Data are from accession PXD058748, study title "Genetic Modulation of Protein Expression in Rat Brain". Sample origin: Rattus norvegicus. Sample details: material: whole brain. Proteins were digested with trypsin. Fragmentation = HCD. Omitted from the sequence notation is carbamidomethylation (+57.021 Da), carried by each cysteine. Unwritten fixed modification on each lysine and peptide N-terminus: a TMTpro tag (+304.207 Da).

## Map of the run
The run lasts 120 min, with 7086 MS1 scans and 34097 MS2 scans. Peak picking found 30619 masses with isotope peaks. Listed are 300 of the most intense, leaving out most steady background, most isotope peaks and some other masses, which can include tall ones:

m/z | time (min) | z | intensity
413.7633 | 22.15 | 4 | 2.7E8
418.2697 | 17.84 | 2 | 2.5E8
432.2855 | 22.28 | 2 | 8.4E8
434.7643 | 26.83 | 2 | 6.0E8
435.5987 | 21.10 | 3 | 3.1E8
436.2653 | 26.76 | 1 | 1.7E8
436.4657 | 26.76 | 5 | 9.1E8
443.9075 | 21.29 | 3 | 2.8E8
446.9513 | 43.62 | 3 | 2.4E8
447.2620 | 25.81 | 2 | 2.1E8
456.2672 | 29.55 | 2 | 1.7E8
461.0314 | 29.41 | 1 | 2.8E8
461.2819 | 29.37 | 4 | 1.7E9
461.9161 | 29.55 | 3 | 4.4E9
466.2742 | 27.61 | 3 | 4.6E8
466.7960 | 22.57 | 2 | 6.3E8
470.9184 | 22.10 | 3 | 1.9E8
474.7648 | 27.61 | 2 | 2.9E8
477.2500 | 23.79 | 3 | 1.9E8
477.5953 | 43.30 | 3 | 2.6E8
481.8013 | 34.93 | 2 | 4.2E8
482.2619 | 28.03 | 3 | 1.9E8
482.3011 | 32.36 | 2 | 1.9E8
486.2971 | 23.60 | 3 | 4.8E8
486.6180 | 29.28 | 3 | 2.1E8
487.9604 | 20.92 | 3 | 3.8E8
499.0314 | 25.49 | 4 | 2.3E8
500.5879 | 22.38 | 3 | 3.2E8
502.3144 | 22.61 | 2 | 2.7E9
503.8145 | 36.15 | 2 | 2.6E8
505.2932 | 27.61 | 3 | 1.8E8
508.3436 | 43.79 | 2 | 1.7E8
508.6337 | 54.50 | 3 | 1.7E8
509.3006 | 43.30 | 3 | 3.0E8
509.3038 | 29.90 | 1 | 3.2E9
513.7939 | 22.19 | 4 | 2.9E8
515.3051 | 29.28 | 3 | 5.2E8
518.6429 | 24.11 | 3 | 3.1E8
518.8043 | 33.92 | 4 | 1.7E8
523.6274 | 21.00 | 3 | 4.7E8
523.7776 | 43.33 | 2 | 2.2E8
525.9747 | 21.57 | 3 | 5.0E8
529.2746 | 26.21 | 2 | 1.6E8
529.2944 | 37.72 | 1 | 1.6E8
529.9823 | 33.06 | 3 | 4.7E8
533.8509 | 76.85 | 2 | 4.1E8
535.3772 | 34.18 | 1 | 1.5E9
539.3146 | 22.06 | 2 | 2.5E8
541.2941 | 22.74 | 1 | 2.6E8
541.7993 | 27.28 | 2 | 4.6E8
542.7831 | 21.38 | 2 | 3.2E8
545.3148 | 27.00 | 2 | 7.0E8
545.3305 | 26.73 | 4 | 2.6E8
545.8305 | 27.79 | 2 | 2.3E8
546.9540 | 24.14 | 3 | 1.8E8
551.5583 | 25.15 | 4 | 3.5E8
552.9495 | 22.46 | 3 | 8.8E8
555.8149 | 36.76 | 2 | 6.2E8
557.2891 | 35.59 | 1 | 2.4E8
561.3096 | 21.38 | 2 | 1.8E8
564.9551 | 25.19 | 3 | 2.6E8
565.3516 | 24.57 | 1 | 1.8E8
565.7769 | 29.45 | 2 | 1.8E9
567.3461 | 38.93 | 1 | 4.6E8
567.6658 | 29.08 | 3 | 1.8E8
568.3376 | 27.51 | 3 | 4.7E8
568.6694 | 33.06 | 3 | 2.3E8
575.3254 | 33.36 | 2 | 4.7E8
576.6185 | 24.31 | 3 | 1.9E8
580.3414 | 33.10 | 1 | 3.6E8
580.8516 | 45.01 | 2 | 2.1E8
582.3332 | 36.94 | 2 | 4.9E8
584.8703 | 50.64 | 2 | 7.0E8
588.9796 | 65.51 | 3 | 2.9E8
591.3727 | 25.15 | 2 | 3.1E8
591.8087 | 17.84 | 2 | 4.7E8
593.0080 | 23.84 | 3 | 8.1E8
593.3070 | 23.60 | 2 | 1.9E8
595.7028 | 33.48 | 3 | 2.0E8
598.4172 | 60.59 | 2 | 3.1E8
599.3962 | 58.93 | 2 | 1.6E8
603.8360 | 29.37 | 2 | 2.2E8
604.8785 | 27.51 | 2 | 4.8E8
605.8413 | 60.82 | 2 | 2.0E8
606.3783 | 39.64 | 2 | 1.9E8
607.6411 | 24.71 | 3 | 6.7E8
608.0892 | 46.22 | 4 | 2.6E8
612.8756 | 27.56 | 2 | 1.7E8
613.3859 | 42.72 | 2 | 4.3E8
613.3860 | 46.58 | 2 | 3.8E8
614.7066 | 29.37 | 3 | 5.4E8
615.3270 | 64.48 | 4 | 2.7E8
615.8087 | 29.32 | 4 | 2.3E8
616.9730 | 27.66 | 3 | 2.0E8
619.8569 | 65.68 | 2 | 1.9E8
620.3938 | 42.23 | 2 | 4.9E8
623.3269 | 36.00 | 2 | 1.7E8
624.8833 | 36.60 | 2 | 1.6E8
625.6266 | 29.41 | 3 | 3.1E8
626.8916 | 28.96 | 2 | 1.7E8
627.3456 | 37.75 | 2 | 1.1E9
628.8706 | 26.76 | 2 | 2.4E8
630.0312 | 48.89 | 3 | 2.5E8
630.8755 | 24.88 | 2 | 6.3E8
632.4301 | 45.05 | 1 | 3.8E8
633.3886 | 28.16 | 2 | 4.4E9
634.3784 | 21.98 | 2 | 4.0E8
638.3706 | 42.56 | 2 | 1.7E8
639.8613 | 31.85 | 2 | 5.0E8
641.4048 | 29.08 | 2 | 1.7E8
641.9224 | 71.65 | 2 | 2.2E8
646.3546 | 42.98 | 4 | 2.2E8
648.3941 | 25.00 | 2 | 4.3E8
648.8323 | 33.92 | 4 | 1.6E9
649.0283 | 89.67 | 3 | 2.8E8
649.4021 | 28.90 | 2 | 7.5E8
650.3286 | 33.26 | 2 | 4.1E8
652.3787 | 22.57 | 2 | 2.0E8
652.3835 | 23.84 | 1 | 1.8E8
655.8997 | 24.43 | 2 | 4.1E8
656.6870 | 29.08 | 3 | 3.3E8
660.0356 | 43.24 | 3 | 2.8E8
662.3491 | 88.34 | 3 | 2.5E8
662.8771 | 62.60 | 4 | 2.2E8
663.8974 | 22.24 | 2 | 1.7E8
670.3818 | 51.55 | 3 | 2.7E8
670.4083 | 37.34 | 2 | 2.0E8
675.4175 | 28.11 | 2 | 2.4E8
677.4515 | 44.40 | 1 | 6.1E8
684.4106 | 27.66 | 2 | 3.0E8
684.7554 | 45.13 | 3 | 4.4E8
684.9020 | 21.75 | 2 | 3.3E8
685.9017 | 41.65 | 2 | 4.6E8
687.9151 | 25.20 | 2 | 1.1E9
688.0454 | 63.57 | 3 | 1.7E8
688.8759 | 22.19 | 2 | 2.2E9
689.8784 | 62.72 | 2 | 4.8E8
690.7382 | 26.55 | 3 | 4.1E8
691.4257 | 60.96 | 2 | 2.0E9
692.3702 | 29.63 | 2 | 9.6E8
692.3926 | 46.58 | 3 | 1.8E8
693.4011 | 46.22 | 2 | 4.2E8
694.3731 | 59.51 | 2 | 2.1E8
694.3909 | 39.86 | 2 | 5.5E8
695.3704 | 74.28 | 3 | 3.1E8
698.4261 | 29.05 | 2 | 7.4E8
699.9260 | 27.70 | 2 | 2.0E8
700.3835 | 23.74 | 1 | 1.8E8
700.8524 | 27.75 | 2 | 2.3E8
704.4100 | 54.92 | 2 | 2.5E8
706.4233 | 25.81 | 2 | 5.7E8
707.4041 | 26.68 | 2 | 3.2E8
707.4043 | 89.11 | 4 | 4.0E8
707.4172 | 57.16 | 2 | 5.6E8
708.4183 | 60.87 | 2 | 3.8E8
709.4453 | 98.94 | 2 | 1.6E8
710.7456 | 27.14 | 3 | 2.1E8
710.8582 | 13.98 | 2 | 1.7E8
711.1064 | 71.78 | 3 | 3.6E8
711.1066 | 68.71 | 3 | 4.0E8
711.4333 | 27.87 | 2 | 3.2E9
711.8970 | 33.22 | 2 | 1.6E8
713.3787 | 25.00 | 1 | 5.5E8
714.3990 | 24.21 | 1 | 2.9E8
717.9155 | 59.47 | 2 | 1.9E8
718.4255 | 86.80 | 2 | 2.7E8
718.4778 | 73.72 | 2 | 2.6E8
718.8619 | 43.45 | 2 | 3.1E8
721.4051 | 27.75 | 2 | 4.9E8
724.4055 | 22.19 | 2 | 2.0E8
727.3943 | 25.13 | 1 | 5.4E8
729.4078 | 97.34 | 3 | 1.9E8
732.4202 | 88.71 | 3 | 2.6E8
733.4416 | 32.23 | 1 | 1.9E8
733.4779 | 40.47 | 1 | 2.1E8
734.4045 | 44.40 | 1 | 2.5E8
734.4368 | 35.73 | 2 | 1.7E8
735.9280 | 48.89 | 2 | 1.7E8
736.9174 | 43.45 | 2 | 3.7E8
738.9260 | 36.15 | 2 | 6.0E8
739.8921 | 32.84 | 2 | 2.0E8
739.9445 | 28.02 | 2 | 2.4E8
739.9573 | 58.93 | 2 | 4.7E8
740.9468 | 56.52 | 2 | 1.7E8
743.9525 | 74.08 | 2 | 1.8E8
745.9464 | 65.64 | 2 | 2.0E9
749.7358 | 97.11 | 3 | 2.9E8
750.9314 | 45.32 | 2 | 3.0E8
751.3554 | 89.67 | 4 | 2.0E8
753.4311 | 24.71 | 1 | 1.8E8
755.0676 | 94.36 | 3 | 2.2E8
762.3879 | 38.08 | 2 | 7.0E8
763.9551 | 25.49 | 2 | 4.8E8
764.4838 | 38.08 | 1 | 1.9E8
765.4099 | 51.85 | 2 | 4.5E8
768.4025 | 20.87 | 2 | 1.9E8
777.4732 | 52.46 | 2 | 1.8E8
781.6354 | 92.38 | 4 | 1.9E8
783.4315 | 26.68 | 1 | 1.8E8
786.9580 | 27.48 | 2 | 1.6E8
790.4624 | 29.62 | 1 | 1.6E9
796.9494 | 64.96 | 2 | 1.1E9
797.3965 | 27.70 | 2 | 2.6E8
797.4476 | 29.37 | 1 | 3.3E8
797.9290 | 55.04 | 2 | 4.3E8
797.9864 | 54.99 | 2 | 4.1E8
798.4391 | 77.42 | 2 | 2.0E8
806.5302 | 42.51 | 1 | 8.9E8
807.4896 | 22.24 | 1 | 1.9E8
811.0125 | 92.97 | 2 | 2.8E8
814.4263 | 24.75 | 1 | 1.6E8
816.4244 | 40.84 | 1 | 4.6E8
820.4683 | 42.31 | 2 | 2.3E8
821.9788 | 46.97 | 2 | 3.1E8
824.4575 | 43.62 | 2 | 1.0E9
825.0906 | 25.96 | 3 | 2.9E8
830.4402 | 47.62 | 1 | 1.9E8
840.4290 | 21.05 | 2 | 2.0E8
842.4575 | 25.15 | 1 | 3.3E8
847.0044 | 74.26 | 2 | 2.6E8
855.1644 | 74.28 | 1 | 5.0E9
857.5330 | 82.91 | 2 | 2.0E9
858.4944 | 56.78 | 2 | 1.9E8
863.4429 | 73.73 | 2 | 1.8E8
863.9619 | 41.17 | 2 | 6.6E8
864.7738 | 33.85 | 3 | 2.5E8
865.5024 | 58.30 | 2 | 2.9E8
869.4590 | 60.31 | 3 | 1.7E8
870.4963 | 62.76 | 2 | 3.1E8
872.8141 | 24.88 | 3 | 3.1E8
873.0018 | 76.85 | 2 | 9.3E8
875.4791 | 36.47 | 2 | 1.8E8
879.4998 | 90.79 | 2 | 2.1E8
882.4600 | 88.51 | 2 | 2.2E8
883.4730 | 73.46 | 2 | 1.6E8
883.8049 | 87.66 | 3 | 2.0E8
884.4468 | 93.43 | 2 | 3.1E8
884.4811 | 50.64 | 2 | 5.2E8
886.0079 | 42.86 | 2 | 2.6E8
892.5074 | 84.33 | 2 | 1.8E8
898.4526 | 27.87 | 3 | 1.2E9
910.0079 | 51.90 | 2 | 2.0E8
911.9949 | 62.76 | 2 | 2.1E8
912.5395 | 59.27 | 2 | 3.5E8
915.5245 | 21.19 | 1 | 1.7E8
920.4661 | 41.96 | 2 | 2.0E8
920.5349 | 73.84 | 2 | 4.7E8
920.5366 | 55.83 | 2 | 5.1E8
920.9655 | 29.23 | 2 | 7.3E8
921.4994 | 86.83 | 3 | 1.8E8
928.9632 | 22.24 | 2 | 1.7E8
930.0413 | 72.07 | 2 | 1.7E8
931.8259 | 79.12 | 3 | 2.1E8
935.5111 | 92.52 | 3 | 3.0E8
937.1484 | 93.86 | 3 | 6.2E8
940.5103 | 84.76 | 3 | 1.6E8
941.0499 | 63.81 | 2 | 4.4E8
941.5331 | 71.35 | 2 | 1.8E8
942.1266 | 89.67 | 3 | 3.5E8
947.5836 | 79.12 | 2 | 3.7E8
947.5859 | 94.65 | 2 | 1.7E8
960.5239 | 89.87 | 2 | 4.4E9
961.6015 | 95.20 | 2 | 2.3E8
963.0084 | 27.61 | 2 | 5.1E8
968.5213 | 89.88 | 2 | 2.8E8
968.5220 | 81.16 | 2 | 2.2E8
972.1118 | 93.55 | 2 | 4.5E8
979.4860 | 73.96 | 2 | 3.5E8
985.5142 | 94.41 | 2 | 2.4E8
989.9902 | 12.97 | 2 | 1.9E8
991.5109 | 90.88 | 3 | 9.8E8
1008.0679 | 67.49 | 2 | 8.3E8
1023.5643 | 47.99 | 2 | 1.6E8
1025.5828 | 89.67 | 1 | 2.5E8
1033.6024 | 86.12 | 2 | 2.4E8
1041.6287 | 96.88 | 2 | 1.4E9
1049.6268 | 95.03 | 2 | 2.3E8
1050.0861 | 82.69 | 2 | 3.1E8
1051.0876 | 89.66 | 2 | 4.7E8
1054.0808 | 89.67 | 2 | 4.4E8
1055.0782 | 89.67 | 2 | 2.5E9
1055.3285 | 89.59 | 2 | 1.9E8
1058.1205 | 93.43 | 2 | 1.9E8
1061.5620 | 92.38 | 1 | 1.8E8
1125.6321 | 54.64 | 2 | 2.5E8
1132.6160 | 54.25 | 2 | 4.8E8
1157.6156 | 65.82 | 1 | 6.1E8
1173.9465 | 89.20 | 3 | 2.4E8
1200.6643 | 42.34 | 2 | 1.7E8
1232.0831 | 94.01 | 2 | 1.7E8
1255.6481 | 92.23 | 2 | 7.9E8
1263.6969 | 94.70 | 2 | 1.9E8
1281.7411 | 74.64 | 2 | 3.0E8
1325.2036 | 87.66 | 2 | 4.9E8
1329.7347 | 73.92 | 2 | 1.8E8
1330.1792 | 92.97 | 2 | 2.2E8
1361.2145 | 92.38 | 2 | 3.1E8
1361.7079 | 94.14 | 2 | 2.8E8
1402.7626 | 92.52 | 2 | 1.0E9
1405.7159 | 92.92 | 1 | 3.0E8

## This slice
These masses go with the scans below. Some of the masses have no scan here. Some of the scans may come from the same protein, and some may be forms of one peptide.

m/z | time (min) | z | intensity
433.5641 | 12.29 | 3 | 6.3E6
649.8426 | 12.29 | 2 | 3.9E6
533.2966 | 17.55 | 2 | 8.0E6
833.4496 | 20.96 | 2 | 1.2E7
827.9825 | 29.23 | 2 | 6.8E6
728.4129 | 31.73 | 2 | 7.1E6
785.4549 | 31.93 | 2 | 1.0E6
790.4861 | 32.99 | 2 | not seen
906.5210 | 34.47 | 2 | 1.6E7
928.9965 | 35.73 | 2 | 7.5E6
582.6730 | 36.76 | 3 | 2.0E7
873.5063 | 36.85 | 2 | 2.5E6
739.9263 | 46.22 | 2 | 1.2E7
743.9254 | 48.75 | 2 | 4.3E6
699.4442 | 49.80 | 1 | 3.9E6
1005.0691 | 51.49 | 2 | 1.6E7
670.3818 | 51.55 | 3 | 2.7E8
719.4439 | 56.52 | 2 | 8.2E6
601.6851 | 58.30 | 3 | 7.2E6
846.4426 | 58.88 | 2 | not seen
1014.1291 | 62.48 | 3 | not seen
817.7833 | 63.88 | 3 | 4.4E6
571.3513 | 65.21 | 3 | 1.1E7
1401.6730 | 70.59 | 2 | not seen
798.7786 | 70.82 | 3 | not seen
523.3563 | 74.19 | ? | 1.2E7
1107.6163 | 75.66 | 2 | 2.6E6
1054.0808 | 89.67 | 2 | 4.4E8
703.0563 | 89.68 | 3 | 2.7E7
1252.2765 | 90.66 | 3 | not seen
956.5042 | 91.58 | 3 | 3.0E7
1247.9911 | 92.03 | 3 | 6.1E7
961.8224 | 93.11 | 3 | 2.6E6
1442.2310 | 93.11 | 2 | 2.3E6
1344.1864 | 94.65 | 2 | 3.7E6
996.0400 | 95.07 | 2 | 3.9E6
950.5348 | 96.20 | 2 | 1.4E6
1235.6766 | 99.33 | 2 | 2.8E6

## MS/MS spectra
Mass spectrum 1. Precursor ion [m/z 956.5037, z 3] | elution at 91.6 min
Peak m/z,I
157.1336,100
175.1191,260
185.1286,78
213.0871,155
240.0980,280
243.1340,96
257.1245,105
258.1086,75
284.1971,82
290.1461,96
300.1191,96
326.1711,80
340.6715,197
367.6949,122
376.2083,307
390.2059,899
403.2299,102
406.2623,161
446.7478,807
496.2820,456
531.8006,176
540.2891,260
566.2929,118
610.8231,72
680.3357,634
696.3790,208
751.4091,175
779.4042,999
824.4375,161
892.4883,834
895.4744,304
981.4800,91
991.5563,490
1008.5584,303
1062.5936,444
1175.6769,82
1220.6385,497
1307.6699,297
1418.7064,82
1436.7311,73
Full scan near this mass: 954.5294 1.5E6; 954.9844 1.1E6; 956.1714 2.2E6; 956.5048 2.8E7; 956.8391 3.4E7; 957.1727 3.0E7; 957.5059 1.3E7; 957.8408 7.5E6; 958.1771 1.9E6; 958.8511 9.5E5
Sequences that fit:
#1 TCNVLVALEQQSPDIAQGVHLDR	0.99
Annotated peaks:
779.40: b4
892.49: b5
680.34: b3
1220.64: y11
991.56: b6
1062.59: b7
895.47: y8
1008.56: y9
1307.67: y12
240.10: internal-EQ-H2O
175.12: y1
540.29: y4
696.38: y6
751.41: a4
824.44: y7
406.26: b1
213.09: internal-PD
566.29: b2
257.12: internal-QQ
403.23: y3
157.13: internal-AL-CO
300.12: internal-SPD
243.13: internal-LE
290.15: y2
284.20: internal-LVA
1418.71: y13-NH3
1175.68: b8
326.17: internal-PDI
185.13: internal-AL
258.11: internal-EQ
610.82: y11++

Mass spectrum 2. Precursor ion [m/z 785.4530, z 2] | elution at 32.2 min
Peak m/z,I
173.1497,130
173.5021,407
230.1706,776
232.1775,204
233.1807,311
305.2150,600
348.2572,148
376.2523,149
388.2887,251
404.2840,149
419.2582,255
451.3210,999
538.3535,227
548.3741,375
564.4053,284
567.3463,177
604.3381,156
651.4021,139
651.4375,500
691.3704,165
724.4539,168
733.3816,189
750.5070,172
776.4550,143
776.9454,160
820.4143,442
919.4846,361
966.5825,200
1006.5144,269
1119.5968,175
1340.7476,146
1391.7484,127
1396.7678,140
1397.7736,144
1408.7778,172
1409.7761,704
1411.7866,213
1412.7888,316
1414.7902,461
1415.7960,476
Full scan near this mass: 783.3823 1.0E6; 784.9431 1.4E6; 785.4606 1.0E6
Sequences that fit:
#1 NGQSEVSLK	0.90
Annotated peaks:
451.32: y1
305.22: cleaved tag
651.44: y3
820.41: b5
919.48: b6
564.41: y2
1006.51: b7
419.26: b1
966.58: y6
1119.60: b8
750.51: y4
691.37: b4
776.95: prec-NH3++
604.34: b3
776.46: prec-H2O++

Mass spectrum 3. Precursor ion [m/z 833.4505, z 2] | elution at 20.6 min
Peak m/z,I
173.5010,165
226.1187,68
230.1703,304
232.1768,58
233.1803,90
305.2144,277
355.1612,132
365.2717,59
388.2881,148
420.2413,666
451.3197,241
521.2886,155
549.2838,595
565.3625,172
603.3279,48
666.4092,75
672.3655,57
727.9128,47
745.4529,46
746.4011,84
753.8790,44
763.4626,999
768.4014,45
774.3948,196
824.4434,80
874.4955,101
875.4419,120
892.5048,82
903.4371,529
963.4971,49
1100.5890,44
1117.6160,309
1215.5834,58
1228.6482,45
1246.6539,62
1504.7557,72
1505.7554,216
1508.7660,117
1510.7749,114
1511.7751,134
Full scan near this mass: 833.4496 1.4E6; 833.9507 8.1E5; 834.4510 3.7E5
Sequences that fit:
#1 DEPQEPTNK	0.99
Annotated peaks:
763.46: y4
420.24: b1
549.28: b2
903.44: b5
1117.62: y7
305.21: cleaved tag
451.32: y1
774.39: b4
565.36: y2
521.29: a2
355.16: internal-EPQ
875.44: a5
874.50: y5-H2O
746.40: a4
892.50: y5
824.44: prec-H2O++
666.41: y3
226.12: internal-PQ
1246.65: y8
1215.58: b8
745.45: y4-H2O
1228.65: y8-H2O
1100.59: y7-NH3

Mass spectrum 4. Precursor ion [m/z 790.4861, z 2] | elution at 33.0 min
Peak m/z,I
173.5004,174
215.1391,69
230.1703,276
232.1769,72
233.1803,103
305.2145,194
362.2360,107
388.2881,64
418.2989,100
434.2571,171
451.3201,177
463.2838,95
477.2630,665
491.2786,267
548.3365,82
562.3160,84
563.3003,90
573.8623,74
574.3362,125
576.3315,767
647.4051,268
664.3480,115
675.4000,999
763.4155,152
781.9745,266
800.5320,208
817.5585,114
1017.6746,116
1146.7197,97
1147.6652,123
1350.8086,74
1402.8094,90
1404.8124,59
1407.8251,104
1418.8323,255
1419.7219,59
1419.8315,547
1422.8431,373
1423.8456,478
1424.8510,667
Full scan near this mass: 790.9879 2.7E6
Sequences that fit:
#1 EETVPLRK	0.98
Annotated peaks:
781.97: prec-NH3++
800.53: y4-NH3
305.21: cleaved tag
451.32: y1
434.26: b1
763.42: b4
1017.67: y6
664.35: b3
817.56: y4
1146.72: y7
563.30: b2
573.86: y7++

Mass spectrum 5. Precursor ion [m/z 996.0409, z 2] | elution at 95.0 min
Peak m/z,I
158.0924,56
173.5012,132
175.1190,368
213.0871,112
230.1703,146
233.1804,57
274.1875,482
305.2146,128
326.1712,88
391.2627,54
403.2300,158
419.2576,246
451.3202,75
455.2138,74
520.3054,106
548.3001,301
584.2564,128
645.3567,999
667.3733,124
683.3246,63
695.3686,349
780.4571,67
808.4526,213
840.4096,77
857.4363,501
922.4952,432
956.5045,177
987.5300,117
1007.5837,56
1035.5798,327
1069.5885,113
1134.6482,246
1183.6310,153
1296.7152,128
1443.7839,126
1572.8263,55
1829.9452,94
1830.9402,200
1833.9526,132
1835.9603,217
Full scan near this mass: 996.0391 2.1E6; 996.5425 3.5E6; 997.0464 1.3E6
Sequences that fit:
#1 NEFLNLVPDIEEVR	0.99
Annotated peaks:
645.36: y5
857.44: y7
274.19: y2
922.50: b5
175.12: y1
695.37: b3
1035.58: b6
548.30: b2
419.26: b1
1134.65: b7
808.45: b4
956.50: y8
403.23: y3
1183.63: y10
305.21: cleaved tag
1296.72: y11
584.26: internal-PDIEE
1443.78: y12
667.37: a3
987.53: prec-NH3++
1069.59: y9
213.09: internal-PD
520.31: a2
326.17: internal-PDI
840.41: y7-NH3
455.21: internal-PDIE
780.46: a4
683.32: internal-PDIEEV
158.09: y1-NH3
1007.58: a6
1572.83: y13
391.26: a1

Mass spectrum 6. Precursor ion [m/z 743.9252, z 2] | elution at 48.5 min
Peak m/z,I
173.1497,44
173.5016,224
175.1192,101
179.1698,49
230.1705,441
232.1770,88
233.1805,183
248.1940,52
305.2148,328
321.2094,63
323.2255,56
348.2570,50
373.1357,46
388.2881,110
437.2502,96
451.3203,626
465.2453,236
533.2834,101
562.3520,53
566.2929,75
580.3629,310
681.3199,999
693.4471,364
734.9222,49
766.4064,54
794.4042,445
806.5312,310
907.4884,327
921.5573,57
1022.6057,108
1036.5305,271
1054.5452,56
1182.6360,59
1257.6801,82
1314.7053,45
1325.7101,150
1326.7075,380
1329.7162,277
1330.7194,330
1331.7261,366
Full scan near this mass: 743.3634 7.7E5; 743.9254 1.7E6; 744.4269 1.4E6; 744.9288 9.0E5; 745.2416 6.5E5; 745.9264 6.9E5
Sequences that fit:
#1 CTDILEK	0.99
Annotated peaks:
681.32: b3
451.32: y1
794.40: b4
693.45: y3
305.21: cleaved tag
907.49: b5
806.53: y4
580.36: y2
1036.53: b6
465.25: b1
1022.61: y6
437.25: a1
566.29: b2
921.56: y5
766.41: a4
562.35: y2-H2O
734.92: prec-H2O++

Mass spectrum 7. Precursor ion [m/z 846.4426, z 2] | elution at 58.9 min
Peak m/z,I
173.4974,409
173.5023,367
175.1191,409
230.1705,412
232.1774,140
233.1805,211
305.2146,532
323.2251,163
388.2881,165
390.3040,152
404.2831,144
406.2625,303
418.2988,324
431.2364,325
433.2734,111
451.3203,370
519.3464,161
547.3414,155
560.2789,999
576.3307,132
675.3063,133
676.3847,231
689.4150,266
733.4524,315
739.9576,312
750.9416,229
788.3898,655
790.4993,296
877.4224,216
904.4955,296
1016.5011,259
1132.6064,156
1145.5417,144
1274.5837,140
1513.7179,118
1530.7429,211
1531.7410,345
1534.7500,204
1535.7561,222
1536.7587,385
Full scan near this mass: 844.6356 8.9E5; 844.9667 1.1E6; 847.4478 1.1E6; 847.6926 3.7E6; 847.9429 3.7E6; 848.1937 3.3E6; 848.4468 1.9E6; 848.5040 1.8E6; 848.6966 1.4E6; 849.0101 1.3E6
Sequences that fit:
#1 LEELDLDEQQR	0.99
Annotated peaks:
560.28: y4
788.39: y6
305.21: cleaved tag
175.12: y1
431.24: y3
418.30: b1
904.50: b5
1016.50: y8
676.38: b3
519.35: a2
1132.61: b7
547.34: b2
390.30: a1
1145.54: y9
1274.58: y10
675.31: y5

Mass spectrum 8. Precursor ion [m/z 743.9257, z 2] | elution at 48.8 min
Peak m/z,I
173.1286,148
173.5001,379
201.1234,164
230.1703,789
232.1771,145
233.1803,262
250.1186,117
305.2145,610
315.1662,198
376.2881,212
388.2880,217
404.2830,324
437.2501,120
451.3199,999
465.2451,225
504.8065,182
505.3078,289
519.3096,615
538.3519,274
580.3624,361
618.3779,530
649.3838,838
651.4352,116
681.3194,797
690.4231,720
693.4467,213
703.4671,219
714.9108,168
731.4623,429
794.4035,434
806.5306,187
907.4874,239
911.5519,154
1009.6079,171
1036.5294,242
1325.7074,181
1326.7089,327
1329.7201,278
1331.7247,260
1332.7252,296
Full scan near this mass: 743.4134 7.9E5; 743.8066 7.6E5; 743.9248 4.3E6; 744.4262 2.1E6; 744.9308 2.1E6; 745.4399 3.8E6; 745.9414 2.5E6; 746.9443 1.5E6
The same precursor as scan 6 and at about the same time. Recurring here: scan 6's b3, b4, b5, b6, y1, y2, y3 and y4.
Sequences that fit:
#1 CTDILEK	0.98
Annotated peaks:
451.32: y1
681.32: b3
305.21: cleaved tag
794.40: b4
580.36: y2
1036.53: b6
907.49: b5
465.25: b1
693.45: y3
806.53: y4
437.25: a1

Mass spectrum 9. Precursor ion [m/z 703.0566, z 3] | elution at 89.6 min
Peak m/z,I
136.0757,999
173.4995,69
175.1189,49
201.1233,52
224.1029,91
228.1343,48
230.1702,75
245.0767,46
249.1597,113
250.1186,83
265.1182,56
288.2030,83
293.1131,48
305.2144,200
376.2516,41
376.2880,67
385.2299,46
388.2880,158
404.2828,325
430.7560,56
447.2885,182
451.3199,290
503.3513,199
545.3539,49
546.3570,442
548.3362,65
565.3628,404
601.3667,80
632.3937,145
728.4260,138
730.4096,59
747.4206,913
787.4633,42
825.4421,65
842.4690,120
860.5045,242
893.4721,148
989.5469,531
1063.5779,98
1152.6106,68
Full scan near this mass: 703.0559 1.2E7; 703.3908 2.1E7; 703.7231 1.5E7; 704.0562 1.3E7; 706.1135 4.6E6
Sequences that fit:
#1 VVEDIEYLNYNK	0.99
Annotated peaks:
136.08: imm Y
747.42: b4
989.55: b6
565.36: y2
404.28: b1
451.32: y1
860.50: b5
305.21: cleaved tag
503.35: b2
632.39: b3
728.43: y3
842.47: y4
1152.61: b7
376.29: a1
825.44: y4-NH3
548.34: y2-NH3
265.12: internal-EY-CO
228.13: internal-LN
293.11: internal-EY
245.08: internal-ED

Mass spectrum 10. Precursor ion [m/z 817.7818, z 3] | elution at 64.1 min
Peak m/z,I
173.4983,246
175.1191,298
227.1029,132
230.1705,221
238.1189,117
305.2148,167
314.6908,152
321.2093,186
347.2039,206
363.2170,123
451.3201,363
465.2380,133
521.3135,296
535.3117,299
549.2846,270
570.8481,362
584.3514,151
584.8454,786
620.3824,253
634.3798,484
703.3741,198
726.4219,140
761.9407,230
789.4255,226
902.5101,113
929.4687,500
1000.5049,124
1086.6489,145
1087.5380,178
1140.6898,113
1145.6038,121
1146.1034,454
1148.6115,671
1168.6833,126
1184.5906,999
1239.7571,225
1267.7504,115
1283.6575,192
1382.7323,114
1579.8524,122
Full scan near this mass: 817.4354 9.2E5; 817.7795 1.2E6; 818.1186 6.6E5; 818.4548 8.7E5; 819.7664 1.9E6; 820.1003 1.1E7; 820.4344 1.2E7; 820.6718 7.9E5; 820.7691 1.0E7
Sequences that fit:
#1 SRPPMPVVVPSAPEVQEATR	0.90
Annotated peaks:
1184.59: y11
584.85: b8++
929.47: y8
634.38: b9++
535.31: b7++
175.12: y1
761.94: b12++
1239.76: a9
347.20: y3
703.37: y6
1283.66: y12
1087.54: y10
305.21: cleaved tag
314.69: b3-NH3++
726.42: b11++
465.24: y8++
227.10: internal-PE
1168.68: b8
1000.50: y9
363.22: b4-NH3++
1267.75: b9
1382.73: y13
1140.69: a8

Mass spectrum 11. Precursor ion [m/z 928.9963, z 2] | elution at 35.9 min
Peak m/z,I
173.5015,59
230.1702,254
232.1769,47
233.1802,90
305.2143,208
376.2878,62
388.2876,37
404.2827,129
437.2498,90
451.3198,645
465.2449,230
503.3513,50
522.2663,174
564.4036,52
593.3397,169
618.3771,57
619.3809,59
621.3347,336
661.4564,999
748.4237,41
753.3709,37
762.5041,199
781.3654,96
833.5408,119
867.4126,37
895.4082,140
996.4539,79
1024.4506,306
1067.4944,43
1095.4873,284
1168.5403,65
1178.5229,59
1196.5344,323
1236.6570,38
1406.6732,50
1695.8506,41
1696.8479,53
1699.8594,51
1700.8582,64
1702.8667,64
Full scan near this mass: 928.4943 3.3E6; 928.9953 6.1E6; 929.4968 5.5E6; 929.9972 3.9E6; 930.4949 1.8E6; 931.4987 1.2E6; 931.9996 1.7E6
Sequences that fit:
#1 CGVCNEATPIK	0.99
Annotated peaks:
661.46: y3
451.32: y1
621.33: b3
1196.53: b8
1024.45: b6
1095.49: b7
465.24: b1
305.21: cleaved tag
762.50: y4
522.27: b2
593.34: a3
895.41: b5
833.54: y5
781.37: b4
437.25: a1
996.45: a6
1168.54: a8
1178.52: b8-H2O
564.40: y2
1406.67: b10
1067.49: a7
1236.66: y8
753.37: a4
867.41: a5

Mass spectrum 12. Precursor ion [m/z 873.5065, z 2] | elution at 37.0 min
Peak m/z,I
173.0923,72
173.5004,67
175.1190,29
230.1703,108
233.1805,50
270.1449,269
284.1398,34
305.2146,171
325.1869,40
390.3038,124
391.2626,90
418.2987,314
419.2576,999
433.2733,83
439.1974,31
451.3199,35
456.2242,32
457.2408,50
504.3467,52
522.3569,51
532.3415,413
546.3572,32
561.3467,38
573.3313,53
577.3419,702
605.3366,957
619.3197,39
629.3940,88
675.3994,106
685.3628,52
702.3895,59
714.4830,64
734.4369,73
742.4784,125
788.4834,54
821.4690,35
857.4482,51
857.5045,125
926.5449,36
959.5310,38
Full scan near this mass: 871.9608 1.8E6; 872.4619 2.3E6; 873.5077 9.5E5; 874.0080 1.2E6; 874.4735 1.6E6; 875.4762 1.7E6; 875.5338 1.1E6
Sequences that fit:
#1 QLEIHSPDAK	0.90
Annotated peaks:
305.21: cleaved tag
675.40: b3
433.27: b1
734.44: y4
788.48: b4
504.35: y2-H2O
522.36: y2
821.47: y5
451.32: y1
546.36: b2

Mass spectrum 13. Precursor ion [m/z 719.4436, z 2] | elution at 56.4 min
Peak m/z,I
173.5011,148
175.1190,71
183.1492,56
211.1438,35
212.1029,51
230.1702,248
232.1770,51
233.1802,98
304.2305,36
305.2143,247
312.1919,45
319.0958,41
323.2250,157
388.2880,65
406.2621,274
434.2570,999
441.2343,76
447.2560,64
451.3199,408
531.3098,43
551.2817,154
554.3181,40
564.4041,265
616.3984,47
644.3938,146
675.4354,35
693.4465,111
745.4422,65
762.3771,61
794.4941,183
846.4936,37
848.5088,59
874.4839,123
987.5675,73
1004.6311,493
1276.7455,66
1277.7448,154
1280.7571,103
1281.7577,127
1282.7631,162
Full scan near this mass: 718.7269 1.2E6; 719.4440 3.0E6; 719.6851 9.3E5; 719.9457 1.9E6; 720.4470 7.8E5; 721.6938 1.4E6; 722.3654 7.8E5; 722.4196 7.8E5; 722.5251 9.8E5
Sequences that fit:
#1 EPLTELK	0.98
Annotated peaks:
434.26: b1
1004.63: y6
451.32: y1
406.26: a1
564.40: y2
305.21: cleaved tag
794.49: y4
644.39: b3
874.48: b5
693.45: y3
441.23: internal-PLTE
987.57: b6
745.44: b4
183.15: internal-PL-CO
616.40: a3
312.19: internal-PLT
531.31: b2
554.32: internal-PLTEL
846.49: a5
211.14: internal-PL
675.44: y3-H2O

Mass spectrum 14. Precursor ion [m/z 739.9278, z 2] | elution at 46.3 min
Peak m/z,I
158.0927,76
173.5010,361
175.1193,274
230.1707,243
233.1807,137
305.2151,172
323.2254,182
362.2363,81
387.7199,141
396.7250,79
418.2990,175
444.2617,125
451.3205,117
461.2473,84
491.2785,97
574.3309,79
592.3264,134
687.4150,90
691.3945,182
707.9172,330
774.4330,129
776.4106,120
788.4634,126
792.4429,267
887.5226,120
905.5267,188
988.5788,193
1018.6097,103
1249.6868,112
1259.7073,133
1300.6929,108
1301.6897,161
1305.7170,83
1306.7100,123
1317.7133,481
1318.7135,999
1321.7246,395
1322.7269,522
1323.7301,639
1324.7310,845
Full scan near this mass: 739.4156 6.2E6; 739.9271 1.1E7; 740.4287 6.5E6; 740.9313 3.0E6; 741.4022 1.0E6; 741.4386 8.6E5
Sequences that fit:
#1 GETVTILAQSR	0.99
Annotated peaks:
175.12: y1
792.44: b5
988.58: y9
905.53: b6
691.39: b4
305.22: cleaved tag
592.33: b3
774.43: b5-H2O
788.46: y7
1018.61: b7
491.28: b2
687.42: y6
461.25: y4
362.24: b1
574.33: y5
158.09: y1-NH3

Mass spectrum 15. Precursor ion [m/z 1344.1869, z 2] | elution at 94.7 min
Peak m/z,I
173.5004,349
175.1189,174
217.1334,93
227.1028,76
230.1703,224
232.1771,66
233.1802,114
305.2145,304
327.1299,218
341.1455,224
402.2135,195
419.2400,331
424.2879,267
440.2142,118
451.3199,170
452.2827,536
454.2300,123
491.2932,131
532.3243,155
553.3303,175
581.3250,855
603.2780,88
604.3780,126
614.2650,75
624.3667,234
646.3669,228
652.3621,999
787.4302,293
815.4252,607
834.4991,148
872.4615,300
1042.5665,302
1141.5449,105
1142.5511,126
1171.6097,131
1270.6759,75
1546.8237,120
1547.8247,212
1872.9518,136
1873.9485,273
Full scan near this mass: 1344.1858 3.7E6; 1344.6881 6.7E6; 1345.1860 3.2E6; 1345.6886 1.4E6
Sequences that fit:
#1 FEAYPNDLYVEGLPENIPFR	0.99
Annotated peaks:
652.36: b3
581.33: b2
815.43: b4
452.28: b1
419.24: y3
305.21: cleaved tag
1042.57: y9
872.46: y7
787.43: a4
1873.95: y16 isotope
424.29: a1
624.37: a3
646.37: y5
341.15: internal-PEN
327.13: internal-PND
1547.82: y13 isotope
402.21: y3-NH3
553.33: a2
175.12: y1
532.32: y4
1872.95: y16
1171.61: y10
1142.55: b7 isotope
454.23: internal-LPEN
1546.82: y13
440.21: internal-PNDL
1141.54: b7
603.28: internal-PNDLY
227.10: internal-PE
1270.68: y11

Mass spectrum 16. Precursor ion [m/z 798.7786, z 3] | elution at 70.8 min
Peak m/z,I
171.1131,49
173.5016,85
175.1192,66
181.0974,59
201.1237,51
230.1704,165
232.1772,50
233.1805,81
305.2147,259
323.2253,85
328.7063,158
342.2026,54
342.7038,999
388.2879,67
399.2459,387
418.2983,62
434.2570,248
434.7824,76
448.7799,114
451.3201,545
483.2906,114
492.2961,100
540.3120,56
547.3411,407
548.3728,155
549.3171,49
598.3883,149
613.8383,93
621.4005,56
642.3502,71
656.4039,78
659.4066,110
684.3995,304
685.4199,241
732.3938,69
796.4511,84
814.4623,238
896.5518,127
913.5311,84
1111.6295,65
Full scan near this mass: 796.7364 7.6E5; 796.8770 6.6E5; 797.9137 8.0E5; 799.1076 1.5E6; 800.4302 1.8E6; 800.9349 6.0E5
Sequences that fit:
#1 EIHLVSNEGPTVESFK	0.99
Annotated peaks:
342.70: b3++
451.32: y1
547.34: b2
399.25: b4++
684.40: b3
305.21: cleaved tag
434.26: b1
685.42: y3
814.46: y4
598.39: y2
896.55: b5
448.78: b5++
483.29: b6-H2O++
492.30: b6++
613.84: b8++
796.45: y4-H2O
913.53: y5
656.40: a3
642.35: b9++
732.39: b11-H2O++
1111.63: y7
540.31: b7-H2O++
201.12: internal-TV
549.32: b7++

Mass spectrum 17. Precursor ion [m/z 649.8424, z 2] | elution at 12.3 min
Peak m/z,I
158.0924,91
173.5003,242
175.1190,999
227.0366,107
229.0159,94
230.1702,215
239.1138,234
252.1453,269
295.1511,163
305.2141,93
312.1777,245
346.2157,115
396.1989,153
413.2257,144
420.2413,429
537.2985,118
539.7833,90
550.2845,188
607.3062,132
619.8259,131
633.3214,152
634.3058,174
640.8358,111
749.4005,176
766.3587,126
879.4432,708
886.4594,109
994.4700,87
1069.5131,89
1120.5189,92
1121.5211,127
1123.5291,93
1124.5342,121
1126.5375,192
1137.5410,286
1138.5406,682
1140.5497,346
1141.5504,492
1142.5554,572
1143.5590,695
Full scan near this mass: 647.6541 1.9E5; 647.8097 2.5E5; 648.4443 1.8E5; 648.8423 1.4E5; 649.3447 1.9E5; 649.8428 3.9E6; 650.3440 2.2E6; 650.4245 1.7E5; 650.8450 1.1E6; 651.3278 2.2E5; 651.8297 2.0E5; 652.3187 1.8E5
Sequences that fit:
#1 DIDTHTHR	0.99
Annotated peaks:
175.12: y1
879.44: y7
420.24: b1
312.18: y2
239.11: internal-TH
550.28: y4
749.40: b4
634.31: y5-NH3
295.15: y2-NH3
396.20: y3-NH3
633.32: y5-H2O
413.23: y3
766.36: y6
640.84: prec-H2O++
886.46: b5
305.21: cleaved tag
158.09: y1-NH3

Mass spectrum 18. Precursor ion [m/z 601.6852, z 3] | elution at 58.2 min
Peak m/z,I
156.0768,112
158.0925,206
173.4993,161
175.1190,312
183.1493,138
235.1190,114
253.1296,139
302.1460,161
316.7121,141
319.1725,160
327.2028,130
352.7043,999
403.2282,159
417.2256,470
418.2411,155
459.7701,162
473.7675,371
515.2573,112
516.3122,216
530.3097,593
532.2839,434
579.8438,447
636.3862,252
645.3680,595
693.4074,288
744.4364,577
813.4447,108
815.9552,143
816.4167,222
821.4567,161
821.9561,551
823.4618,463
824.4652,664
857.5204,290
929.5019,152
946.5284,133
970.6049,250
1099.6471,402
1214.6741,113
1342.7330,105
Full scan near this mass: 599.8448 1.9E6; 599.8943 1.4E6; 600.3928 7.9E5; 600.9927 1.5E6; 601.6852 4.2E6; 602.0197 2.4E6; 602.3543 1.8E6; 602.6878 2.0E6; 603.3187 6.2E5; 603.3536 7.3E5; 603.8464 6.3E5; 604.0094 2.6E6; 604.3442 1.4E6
Sequences that fit:
#1 RQDELIVLNVSGR	0.99
Annotated peaks:
352.70: b3++
645.37: y6
530.31: b6++
744.44: y7
417.23: b4++
579.84: b7++
532.28: y5
1099.65: y10
473.77: b5++
175.12: y1
857.52: y8
693.41: b9++
636.39: b8++
970.60: y9
816.42: b4-NH3
158.09: y1-NH3
302.15: y3-NH3
319.17: y3
418.24: y4
929.50: b5-NH3
946.53: b5
327.20: internal-VLN
1214.67: y11
515.26: y5-NH3
1342.73: y12

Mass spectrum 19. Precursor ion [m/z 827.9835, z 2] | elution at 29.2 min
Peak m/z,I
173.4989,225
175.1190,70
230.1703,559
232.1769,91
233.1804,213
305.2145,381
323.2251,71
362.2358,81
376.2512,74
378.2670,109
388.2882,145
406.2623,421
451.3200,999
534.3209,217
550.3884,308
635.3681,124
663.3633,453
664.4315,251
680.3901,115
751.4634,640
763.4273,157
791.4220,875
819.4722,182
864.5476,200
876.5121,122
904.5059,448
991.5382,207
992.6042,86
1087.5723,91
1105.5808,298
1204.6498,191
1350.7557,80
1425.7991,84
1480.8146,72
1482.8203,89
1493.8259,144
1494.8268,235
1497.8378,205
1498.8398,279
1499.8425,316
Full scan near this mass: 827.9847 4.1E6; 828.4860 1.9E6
Sequences that fit:
#1 TQEQISNVK	0.99
Annotated peaks:
451.32: y1
791.42: b4
751.46: y4
663.36: b3
904.51: b5
406.26: b1
305.21: cleaved tag
550.39: y2
1105.58: b7
664.43: y3
534.32: b2
991.54: b6
864.55: y5
1204.65: b8
819.47: prec-NH3++
763.43: a4
635.37: a3
876.51: a5
378.27: a1
1087.57: b7-H2O
992.60: y6

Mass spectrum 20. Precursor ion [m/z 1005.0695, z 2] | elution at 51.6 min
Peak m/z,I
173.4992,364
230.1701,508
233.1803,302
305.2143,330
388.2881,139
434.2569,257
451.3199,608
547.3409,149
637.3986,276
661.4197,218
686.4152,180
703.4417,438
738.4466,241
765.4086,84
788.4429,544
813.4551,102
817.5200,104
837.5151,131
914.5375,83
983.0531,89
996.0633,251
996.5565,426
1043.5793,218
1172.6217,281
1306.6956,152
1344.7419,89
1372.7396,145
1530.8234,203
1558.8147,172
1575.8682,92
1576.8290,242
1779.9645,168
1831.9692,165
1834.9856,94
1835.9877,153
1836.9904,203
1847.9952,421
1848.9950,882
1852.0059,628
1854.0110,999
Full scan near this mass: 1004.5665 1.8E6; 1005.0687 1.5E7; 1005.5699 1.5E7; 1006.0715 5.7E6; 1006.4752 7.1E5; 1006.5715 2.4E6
Sequences that fit:
#1 ELRPNEEVTWK	0.99
Annotated peaks:
451.32: y1
788.44: y10++
703.44: b3
996.56: prec-NH3++
305.21: cleaved tag
1172.62: b7
637.40: y2
434.26: b1
996.06: prec-H2O++
738.45: y3
1043.58: b6
1530.82: a10
686.42: b3-NH3
1558.81: b10
1306.70: y8
547.34: b2
1372.74: b9
837.52: y4
1575.87: y10
1344.74: a9
914.54: b5

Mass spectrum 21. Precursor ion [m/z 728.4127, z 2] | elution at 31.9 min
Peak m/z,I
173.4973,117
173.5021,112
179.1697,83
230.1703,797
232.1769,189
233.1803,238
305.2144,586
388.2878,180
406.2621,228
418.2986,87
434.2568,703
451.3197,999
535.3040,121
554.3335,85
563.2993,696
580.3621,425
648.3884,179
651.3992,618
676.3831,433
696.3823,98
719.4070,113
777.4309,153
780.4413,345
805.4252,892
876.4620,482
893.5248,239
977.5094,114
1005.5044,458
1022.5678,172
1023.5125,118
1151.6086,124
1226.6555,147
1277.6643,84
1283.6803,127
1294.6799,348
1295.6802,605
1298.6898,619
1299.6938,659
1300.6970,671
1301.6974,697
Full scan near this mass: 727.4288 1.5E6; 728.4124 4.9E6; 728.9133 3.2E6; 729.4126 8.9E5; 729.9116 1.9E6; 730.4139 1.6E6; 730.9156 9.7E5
Sequences that fit:
#1 EELEAEK	0.99
Annotated peaks:
451.32: y1
805.43: b4
434.26: b1
563.30: b2
651.40: y3
305.21: cleaved tag
876.46: b5
1005.50: b6
676.38: b3
580.36: y2
780.44: y4
893.52: y5
406.26: a1
648.39: a3
1022.57: y6
777.43: a4
535.30: a2
977.51: a6
719.41: prec-H2O++

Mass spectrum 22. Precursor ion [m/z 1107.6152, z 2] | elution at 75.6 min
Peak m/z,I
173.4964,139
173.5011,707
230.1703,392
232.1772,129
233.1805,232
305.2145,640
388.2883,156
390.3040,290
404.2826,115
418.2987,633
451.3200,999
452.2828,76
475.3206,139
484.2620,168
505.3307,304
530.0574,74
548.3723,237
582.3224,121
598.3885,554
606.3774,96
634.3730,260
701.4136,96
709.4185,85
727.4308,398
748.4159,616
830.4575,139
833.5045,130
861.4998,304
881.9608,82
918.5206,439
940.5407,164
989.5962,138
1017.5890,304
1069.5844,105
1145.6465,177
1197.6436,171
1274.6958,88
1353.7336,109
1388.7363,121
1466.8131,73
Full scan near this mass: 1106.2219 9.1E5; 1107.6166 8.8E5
Sequences that fit:
#1 LSENLGVQENVEFK	0.99
Annotated peaks:
451.32: y1
305.21: cleaved tag
418.30: b1
748.42: b4
598.39: y2
918.52: b6
727.43: y3
1017.59: b7
861.50: b5
505.33: b2
390.30: a1
634.37: b3
1145.65: b8
1197.64: y7
940.54: y5
989.60: a7
833.50: a5
1388.74: b10
1353.73: y9
1069.58: y6
606.38: a3
1274.70: b9
709.42: y3-H2O
1466.81: y10

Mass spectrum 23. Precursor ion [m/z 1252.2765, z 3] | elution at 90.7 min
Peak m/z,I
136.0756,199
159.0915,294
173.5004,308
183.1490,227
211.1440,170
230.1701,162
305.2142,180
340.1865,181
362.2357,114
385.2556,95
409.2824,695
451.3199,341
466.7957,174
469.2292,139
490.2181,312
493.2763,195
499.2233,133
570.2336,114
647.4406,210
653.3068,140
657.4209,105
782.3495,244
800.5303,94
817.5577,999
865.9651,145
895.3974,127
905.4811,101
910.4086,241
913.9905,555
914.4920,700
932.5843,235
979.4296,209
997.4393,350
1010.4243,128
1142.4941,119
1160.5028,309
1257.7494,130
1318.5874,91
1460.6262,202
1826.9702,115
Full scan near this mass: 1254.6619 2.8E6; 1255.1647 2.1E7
Sequences that fit:
#1 GMCEQSYWNPLEEPPCQSPLDDPLRK	0.99
Annotated peaks:
817.56: y4
914.49: y13++ isotope
409.28: y4++
913.99: y13++
997.44: b6
451.32: y1
1160.50: b7
159.09: imm W
782.35: b4
910.41: b5
932.58: y5
183.15: internal-PL-CO
979.43: b6-H2O
1460.63: b9
136.08: imm Y
493.28: b2
340.19: internal-PLE
305.21: cleaved tag
466.80: y5++
211.14: internal-PL
653.31: b3
469.23: internal-PLEE
1257.75: y8
1142.49: b7-H2O
1826.97: y13
362.24: b1
570.23: internal-PPCQS
905.48: y13-NH3++
800.53: y4-NH3

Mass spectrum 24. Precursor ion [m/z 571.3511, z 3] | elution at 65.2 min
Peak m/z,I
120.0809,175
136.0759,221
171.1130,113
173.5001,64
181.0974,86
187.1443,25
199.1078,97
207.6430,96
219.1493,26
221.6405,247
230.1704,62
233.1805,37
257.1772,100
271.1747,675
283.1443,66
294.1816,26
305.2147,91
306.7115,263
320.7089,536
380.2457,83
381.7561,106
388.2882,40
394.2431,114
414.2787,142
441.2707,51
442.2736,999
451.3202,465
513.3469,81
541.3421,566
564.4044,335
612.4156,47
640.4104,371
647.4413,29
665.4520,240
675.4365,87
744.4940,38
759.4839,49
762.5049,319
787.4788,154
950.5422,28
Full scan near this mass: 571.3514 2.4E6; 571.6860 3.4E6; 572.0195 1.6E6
Sequences that fit:
#1 HVVFYPTLK	0.99
Annotated peaks:
442.27: b1
271.17: b2++
541.34: b2
320.71: b3++
451.32: y1
640.41: b3
564.40: y2
762.50: y4
221.64: b1++
665.45: y3
136.08: imm Y
120.08: imm F
787.48: b4
414.28: a1
394.24: b4++
171.11: internal-PT-CO
381.76: y4++
199.11: internal-PT
305.21: cleaved tag
181.10: internal-PT-H2O
513.35: a2
759.48: a4
612.42: a3
744.49: y4-H2O
647.44: y3-H2O
950.54: b5

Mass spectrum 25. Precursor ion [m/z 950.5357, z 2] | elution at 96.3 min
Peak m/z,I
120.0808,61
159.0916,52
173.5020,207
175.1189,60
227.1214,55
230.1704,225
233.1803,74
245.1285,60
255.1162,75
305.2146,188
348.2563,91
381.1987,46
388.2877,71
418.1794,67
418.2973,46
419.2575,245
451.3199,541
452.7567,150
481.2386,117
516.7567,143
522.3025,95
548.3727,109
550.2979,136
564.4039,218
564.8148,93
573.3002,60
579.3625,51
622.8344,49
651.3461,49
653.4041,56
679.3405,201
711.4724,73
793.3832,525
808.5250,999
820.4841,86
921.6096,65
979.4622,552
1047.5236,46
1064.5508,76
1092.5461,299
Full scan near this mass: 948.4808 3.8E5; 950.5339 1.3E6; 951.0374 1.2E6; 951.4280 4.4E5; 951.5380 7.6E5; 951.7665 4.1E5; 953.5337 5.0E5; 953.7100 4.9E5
Sequences that fit:
#1 NMENWIPFLK	0.99
Annotated peaks:
808.53: y4
979.46: b5
451.32: y1
793.38: b4
1092.55: b6
419.26: b1
564.40: y2
679.34: b3
305.21: cleaved tag
550.30: b2
522.30: a2
1064.55: a6
711.47: y3
921.61: y5
120.08: imm F
245.13: internal-PF
159.09: imm W
651.35: a3

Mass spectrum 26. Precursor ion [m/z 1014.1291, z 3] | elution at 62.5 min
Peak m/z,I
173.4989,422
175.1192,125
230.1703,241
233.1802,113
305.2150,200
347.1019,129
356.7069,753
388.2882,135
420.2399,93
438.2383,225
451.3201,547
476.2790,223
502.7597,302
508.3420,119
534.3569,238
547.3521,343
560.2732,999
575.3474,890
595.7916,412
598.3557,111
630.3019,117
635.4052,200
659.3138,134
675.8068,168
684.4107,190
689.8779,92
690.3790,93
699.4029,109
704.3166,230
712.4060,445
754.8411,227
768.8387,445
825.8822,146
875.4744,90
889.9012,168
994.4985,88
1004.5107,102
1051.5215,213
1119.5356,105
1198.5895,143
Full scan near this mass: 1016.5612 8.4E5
Sequences that fit:
#1 GGGVHYEDACGELEFGDDETM(ox)K	0.99
Annotated peaks:
560.27: b8++
575.35: b4
356.71: b5++
451.32: y1
712.41: b5
768.84: b12++
595.79: b9++
547.35: a4
502.76: b7++
534.36: y2-CH4SO
704.32: b11++
438.24: b6++
476.28: b3
1051.52: y7-CH4SO
635.41: y3-CH4SO
305.22: cleaved tag
684.41: a5
675.81: b10++
889.90: b14++
1198.59: y8-CH4SO
347.10: internal-DAC
598.36: y2
699.40: y3
1119.54: b8
1004.51: b7
875.47: b6
994.50: y6-CH4SO

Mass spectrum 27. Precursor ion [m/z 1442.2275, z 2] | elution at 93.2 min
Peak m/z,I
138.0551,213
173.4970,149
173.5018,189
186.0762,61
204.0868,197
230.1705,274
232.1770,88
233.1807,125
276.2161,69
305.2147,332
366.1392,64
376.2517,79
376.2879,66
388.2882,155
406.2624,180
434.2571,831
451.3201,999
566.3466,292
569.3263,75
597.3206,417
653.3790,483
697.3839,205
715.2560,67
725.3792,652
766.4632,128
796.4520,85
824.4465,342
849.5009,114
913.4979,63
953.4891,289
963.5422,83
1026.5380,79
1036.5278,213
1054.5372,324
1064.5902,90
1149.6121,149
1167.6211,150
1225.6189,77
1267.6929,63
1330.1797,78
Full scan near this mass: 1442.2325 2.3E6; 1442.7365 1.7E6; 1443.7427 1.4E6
Sequences that fit:
#1 EYQVETIVDTLCTNM(ox)LSDK	0.99
Annotated peaks:
451.32: y1
434.26: b1
725.38: b3
653.38: y3
597.32: b2
824.45: b4
305.21: cleaved tag
1054.54: b6
566.35: y2
953.49: b5
1036.53: b6-H2O
697.38: a3
406.26: a1
1167.62: b7
1149.61: b7-H2O
766.46: y4
849.50: y5-CH4SO
1064.59: y7-CH4SO
796.45: a4
963.54: y6-CH4SO
1026.54: a6
1225.62: y18++
569.33: a2
913.50: y5

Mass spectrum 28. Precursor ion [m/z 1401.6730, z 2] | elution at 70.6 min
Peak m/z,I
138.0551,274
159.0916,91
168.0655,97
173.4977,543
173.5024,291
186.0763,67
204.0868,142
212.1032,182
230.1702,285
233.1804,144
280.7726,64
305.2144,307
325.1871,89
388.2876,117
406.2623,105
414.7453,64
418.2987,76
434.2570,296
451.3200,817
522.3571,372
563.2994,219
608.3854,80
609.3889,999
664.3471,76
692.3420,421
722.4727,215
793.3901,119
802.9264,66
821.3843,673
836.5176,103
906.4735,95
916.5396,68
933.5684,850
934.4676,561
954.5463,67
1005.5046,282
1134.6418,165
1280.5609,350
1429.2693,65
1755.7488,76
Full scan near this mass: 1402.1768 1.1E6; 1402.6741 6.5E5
Sequences that fit:
#1 EEEELACDWSDSNPNISAK	0.99
Annotated peaks:
609.39: y3
933.57: y6
451.32: y1
821.38: b4
934.47: b5
692.34: b3
522.36: y2
1280.56: b8
305.21: cleaved tag
434.26: b1
1005.50: b6
563.30: b2
722.47: y4
212.10: internal-NP
1134.64: y8
793.39: a4
406.26: a1
836.52: y5
906.47: a5
159.09: imm W
325.19: internal-PNI
664.35: a3
916.54: y6-NH3

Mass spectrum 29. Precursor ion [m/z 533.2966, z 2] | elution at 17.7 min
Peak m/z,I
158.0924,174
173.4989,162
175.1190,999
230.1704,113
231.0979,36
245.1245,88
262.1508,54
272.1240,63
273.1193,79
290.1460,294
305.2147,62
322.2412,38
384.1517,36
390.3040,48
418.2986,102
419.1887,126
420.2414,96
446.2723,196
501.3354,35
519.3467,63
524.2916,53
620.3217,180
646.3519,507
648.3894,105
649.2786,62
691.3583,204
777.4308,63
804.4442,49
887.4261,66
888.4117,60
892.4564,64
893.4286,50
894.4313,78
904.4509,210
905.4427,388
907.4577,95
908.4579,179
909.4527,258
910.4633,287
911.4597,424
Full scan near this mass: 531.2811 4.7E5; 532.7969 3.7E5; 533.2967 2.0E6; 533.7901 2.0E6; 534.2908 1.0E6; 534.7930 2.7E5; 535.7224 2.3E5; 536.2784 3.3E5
Sequences that fit:
#1 DAEALSR	0.70
Annotated peaks:
175.12: y1
646.35: y6
691.36: b4
446.27: y4
620.32: b3
158.09: y1-NH3
420.24: b1
245.12: y2-NH3
272.12: internal-AEA
305.21: cleaved tag
262.15: y2
524.29: prec-H2O++
804.44: b5

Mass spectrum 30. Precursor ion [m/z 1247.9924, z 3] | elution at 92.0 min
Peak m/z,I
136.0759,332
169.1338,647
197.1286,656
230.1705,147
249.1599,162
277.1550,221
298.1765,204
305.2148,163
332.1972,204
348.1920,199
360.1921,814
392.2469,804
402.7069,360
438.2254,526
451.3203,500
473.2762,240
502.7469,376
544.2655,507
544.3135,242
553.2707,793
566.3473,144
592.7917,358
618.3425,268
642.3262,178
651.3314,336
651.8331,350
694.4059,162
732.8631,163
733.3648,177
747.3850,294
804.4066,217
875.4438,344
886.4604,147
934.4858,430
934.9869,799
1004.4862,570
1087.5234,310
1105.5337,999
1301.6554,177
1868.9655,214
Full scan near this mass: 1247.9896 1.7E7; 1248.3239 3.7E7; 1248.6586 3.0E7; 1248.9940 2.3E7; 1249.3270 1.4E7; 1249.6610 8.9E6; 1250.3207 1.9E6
Sequences that fit:
#1 SPEEGAETPVYLALLPPGAEGPHGQFVQDK	0.90
Annotated peaks:
1105.53: b8
360.19: internal-PVY
392.25: b1
934.99: y15++ isotope
1004.49: b7
451.32: y1
934.49: y15++
875.44: b6
136.08: imm Y
1087.52: b8-H2O
747.39: b4
618.34: b3
544.31: internal-PVYLA
473.28: internal-PVYL
804.41: b5
298.18: internal-TPV
348.19: internal-YLA
1301.66: b10
305.21: cleaved tag
694.41: y3
566.35: y2

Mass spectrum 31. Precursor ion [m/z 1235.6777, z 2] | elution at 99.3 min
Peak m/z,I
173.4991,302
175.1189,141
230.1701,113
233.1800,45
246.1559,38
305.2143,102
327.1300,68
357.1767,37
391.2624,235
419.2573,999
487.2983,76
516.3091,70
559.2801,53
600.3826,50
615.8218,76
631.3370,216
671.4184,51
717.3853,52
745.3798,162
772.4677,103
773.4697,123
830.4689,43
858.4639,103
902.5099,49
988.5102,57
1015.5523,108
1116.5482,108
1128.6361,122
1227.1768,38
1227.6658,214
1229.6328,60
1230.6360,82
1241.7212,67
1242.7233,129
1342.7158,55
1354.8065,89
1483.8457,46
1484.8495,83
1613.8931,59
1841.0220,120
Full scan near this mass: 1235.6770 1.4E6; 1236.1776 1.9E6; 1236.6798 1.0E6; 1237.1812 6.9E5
Sequences that fit:
#1 NPDNLEELLLNETALGALAR	0.99
Annotated peaks:
419.26: b1
391.26: a1
631.34: b3
745.38: b4
175.12: y1
1128.64: y11
1015.55: y10
1116.55: b7
858.46: b5
772.47: y8
305.21: cleaved tag
1354.81: y13
1484.85: y14 isotope
1230.64: b8 isotope
487.30: y5
516.31: b2
327.13: internal-PDN
1241.72: y12
1229.63: b8
1342.72: b9
717.39: a4
671.42: y7
600.38: y6
1483.85: y14
830.47: a5
246.16: y2
357.18: internal-NLE

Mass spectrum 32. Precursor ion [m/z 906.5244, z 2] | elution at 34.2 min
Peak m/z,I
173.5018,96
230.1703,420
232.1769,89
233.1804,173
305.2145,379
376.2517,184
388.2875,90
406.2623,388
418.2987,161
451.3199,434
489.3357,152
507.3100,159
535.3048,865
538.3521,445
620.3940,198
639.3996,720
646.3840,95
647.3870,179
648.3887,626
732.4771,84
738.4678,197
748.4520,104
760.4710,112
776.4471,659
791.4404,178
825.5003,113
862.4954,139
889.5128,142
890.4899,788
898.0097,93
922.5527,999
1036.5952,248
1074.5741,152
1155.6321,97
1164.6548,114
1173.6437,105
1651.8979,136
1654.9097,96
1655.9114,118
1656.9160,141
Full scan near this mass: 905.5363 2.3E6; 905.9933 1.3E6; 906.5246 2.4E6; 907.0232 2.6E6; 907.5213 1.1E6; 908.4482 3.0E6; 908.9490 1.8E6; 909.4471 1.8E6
Sequences that fit:
#1 TEIQNPSVTSK	0.99
Annotated peaks:
922.55: y6
535.30: b2
890.49: b5
639.40: y3
776.45: b4
648.39: b3
538.35: y2
451.32: y1
406.26: b1
305.21: cleaved tag
1036.60: y7
620.39: a3
738.47: y4
507.31: a2
1074.57: b7
862.50: a5
1164.65: y8
825.50: y5
1173.64: b8
748.45: a4
1155.63: b8-H2O
898.01: prec-NH3++

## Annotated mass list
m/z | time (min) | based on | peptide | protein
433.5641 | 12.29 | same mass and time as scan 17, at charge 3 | DIDTHTHR | Ddx42
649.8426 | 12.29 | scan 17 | DIDTHTHR | Ddx42
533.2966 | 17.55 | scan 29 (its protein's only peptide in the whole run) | DAEALSR (uncertain) | Pym1, if the peptide is right (rests on one peptide)
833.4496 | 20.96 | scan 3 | DEPQEPTNK | Tpr
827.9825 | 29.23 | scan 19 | TQEQISNVK | Nebl
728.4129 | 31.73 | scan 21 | EELEAEK | Tpr
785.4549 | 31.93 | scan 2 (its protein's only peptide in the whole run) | NGQSEVSLK | Dock11 (rests on one peptide)
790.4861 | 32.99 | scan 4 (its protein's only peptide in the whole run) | EETVPLRK | Psmb1 (rests on one peptide)
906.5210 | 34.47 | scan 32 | TEIQNPSVTSK | Ephx2
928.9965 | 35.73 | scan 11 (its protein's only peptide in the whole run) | CGVCNEATPIK | Pip4p1 (rests on one peptide)
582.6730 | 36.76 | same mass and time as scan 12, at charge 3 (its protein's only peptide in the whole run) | QLEIHSPDAK | Sntb1 (rests on one peptide)
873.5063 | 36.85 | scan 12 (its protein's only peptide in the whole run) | QLEIHSPDAK | Sntb1 (rests on one peptide)
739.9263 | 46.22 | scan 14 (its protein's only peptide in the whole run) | GETVTILAQSR | Tjp2 (rests on one peptide)
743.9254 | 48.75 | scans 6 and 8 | CTDILEK | Specc1
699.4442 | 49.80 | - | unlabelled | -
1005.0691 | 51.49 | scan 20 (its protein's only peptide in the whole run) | ELRPNEEVTWK | Ndufb1 (rests on one peptide)
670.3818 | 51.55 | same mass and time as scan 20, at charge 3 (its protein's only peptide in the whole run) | ELRPNEEVTWK | Ndufb1 (rests on one peptide)
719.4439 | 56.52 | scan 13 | EPLTELK | Macf1
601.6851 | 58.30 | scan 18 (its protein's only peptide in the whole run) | RQDELIVLNVSGR | Kcnd3 (rests on one peptide)
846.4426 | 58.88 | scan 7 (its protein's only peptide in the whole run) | LEELDLDEQQR | Map2k2 (rests on one peptide)
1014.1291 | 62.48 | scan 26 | GGGVHYEDACGELEFGDDETM(ox)K | Slc8a2
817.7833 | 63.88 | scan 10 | SRPPMPVVVPSAPEVQEATR | Neo1
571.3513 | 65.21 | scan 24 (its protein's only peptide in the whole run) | HVVFYPTLK | Chid1 (rests on one peptide)
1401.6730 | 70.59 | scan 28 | EEEELACDWSDSNPNISAK | Macf1
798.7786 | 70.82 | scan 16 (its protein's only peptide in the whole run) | EIHLVSNEGPTVESFK | Parp9 (rests on one peptide)
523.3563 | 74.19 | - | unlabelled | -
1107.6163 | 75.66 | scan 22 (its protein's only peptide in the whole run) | LSENLGVQENVEFK | Alg11 (rests on one peptide)
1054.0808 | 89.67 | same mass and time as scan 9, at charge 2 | VVEDIEYLNYNK | Ndufa10
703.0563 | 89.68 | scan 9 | VVEDIEYLNYNK | Ndufa10
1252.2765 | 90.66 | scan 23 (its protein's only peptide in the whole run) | GMCEQSYWNPLEEPPCQSPLDDPLRK | Ttc7b (rests on one peptide)
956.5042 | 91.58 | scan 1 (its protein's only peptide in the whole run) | TCNVLVALEQQSPDIAQGVHLDR | Mat2a (rests on one peptide)
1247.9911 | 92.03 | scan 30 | SPEEGAETPVYLALLPPGAEGPHGQFVQDK | Cbr1
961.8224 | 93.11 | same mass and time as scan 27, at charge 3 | EYQVETIVDTLCTNM(ox)LSDK | Cand1
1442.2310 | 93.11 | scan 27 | EYQVETIVDTLCTNM(ox)LSDK | Cand1
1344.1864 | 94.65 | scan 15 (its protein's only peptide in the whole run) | FEAYPNDLYVEGLPENIPFR | Gtf2i (rests on one peptide)
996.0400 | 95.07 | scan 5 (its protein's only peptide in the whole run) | NEFLNLVPDIEEVR | Kif1b (rests on one peptide)
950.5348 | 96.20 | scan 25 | NMENWIPFLK | Ephx2
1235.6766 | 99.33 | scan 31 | NPDNLEELLLNETALGALAR | Kifap3

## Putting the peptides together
- Scans 3 and 21: 2 peptides of Nucleoprotein TPR (Tpr, F1MA98). These scans cover residues 118-124 and 1628-1636 of its 2360 residues.
- Scans 13 and 28: 2 peptides of Microtubule-actin cross-linking factor 1 (Macf1, D3ZHV2). These scans cover residues 700-718 and 4237-4243 of its 5430 residues.
- Scans 25 and 32: 2 peptides of Bifunctional epoxide hydrolase 2 (Ephx2, P80299). These scans cover residues 505-514 and 543-553 of its 554 residues.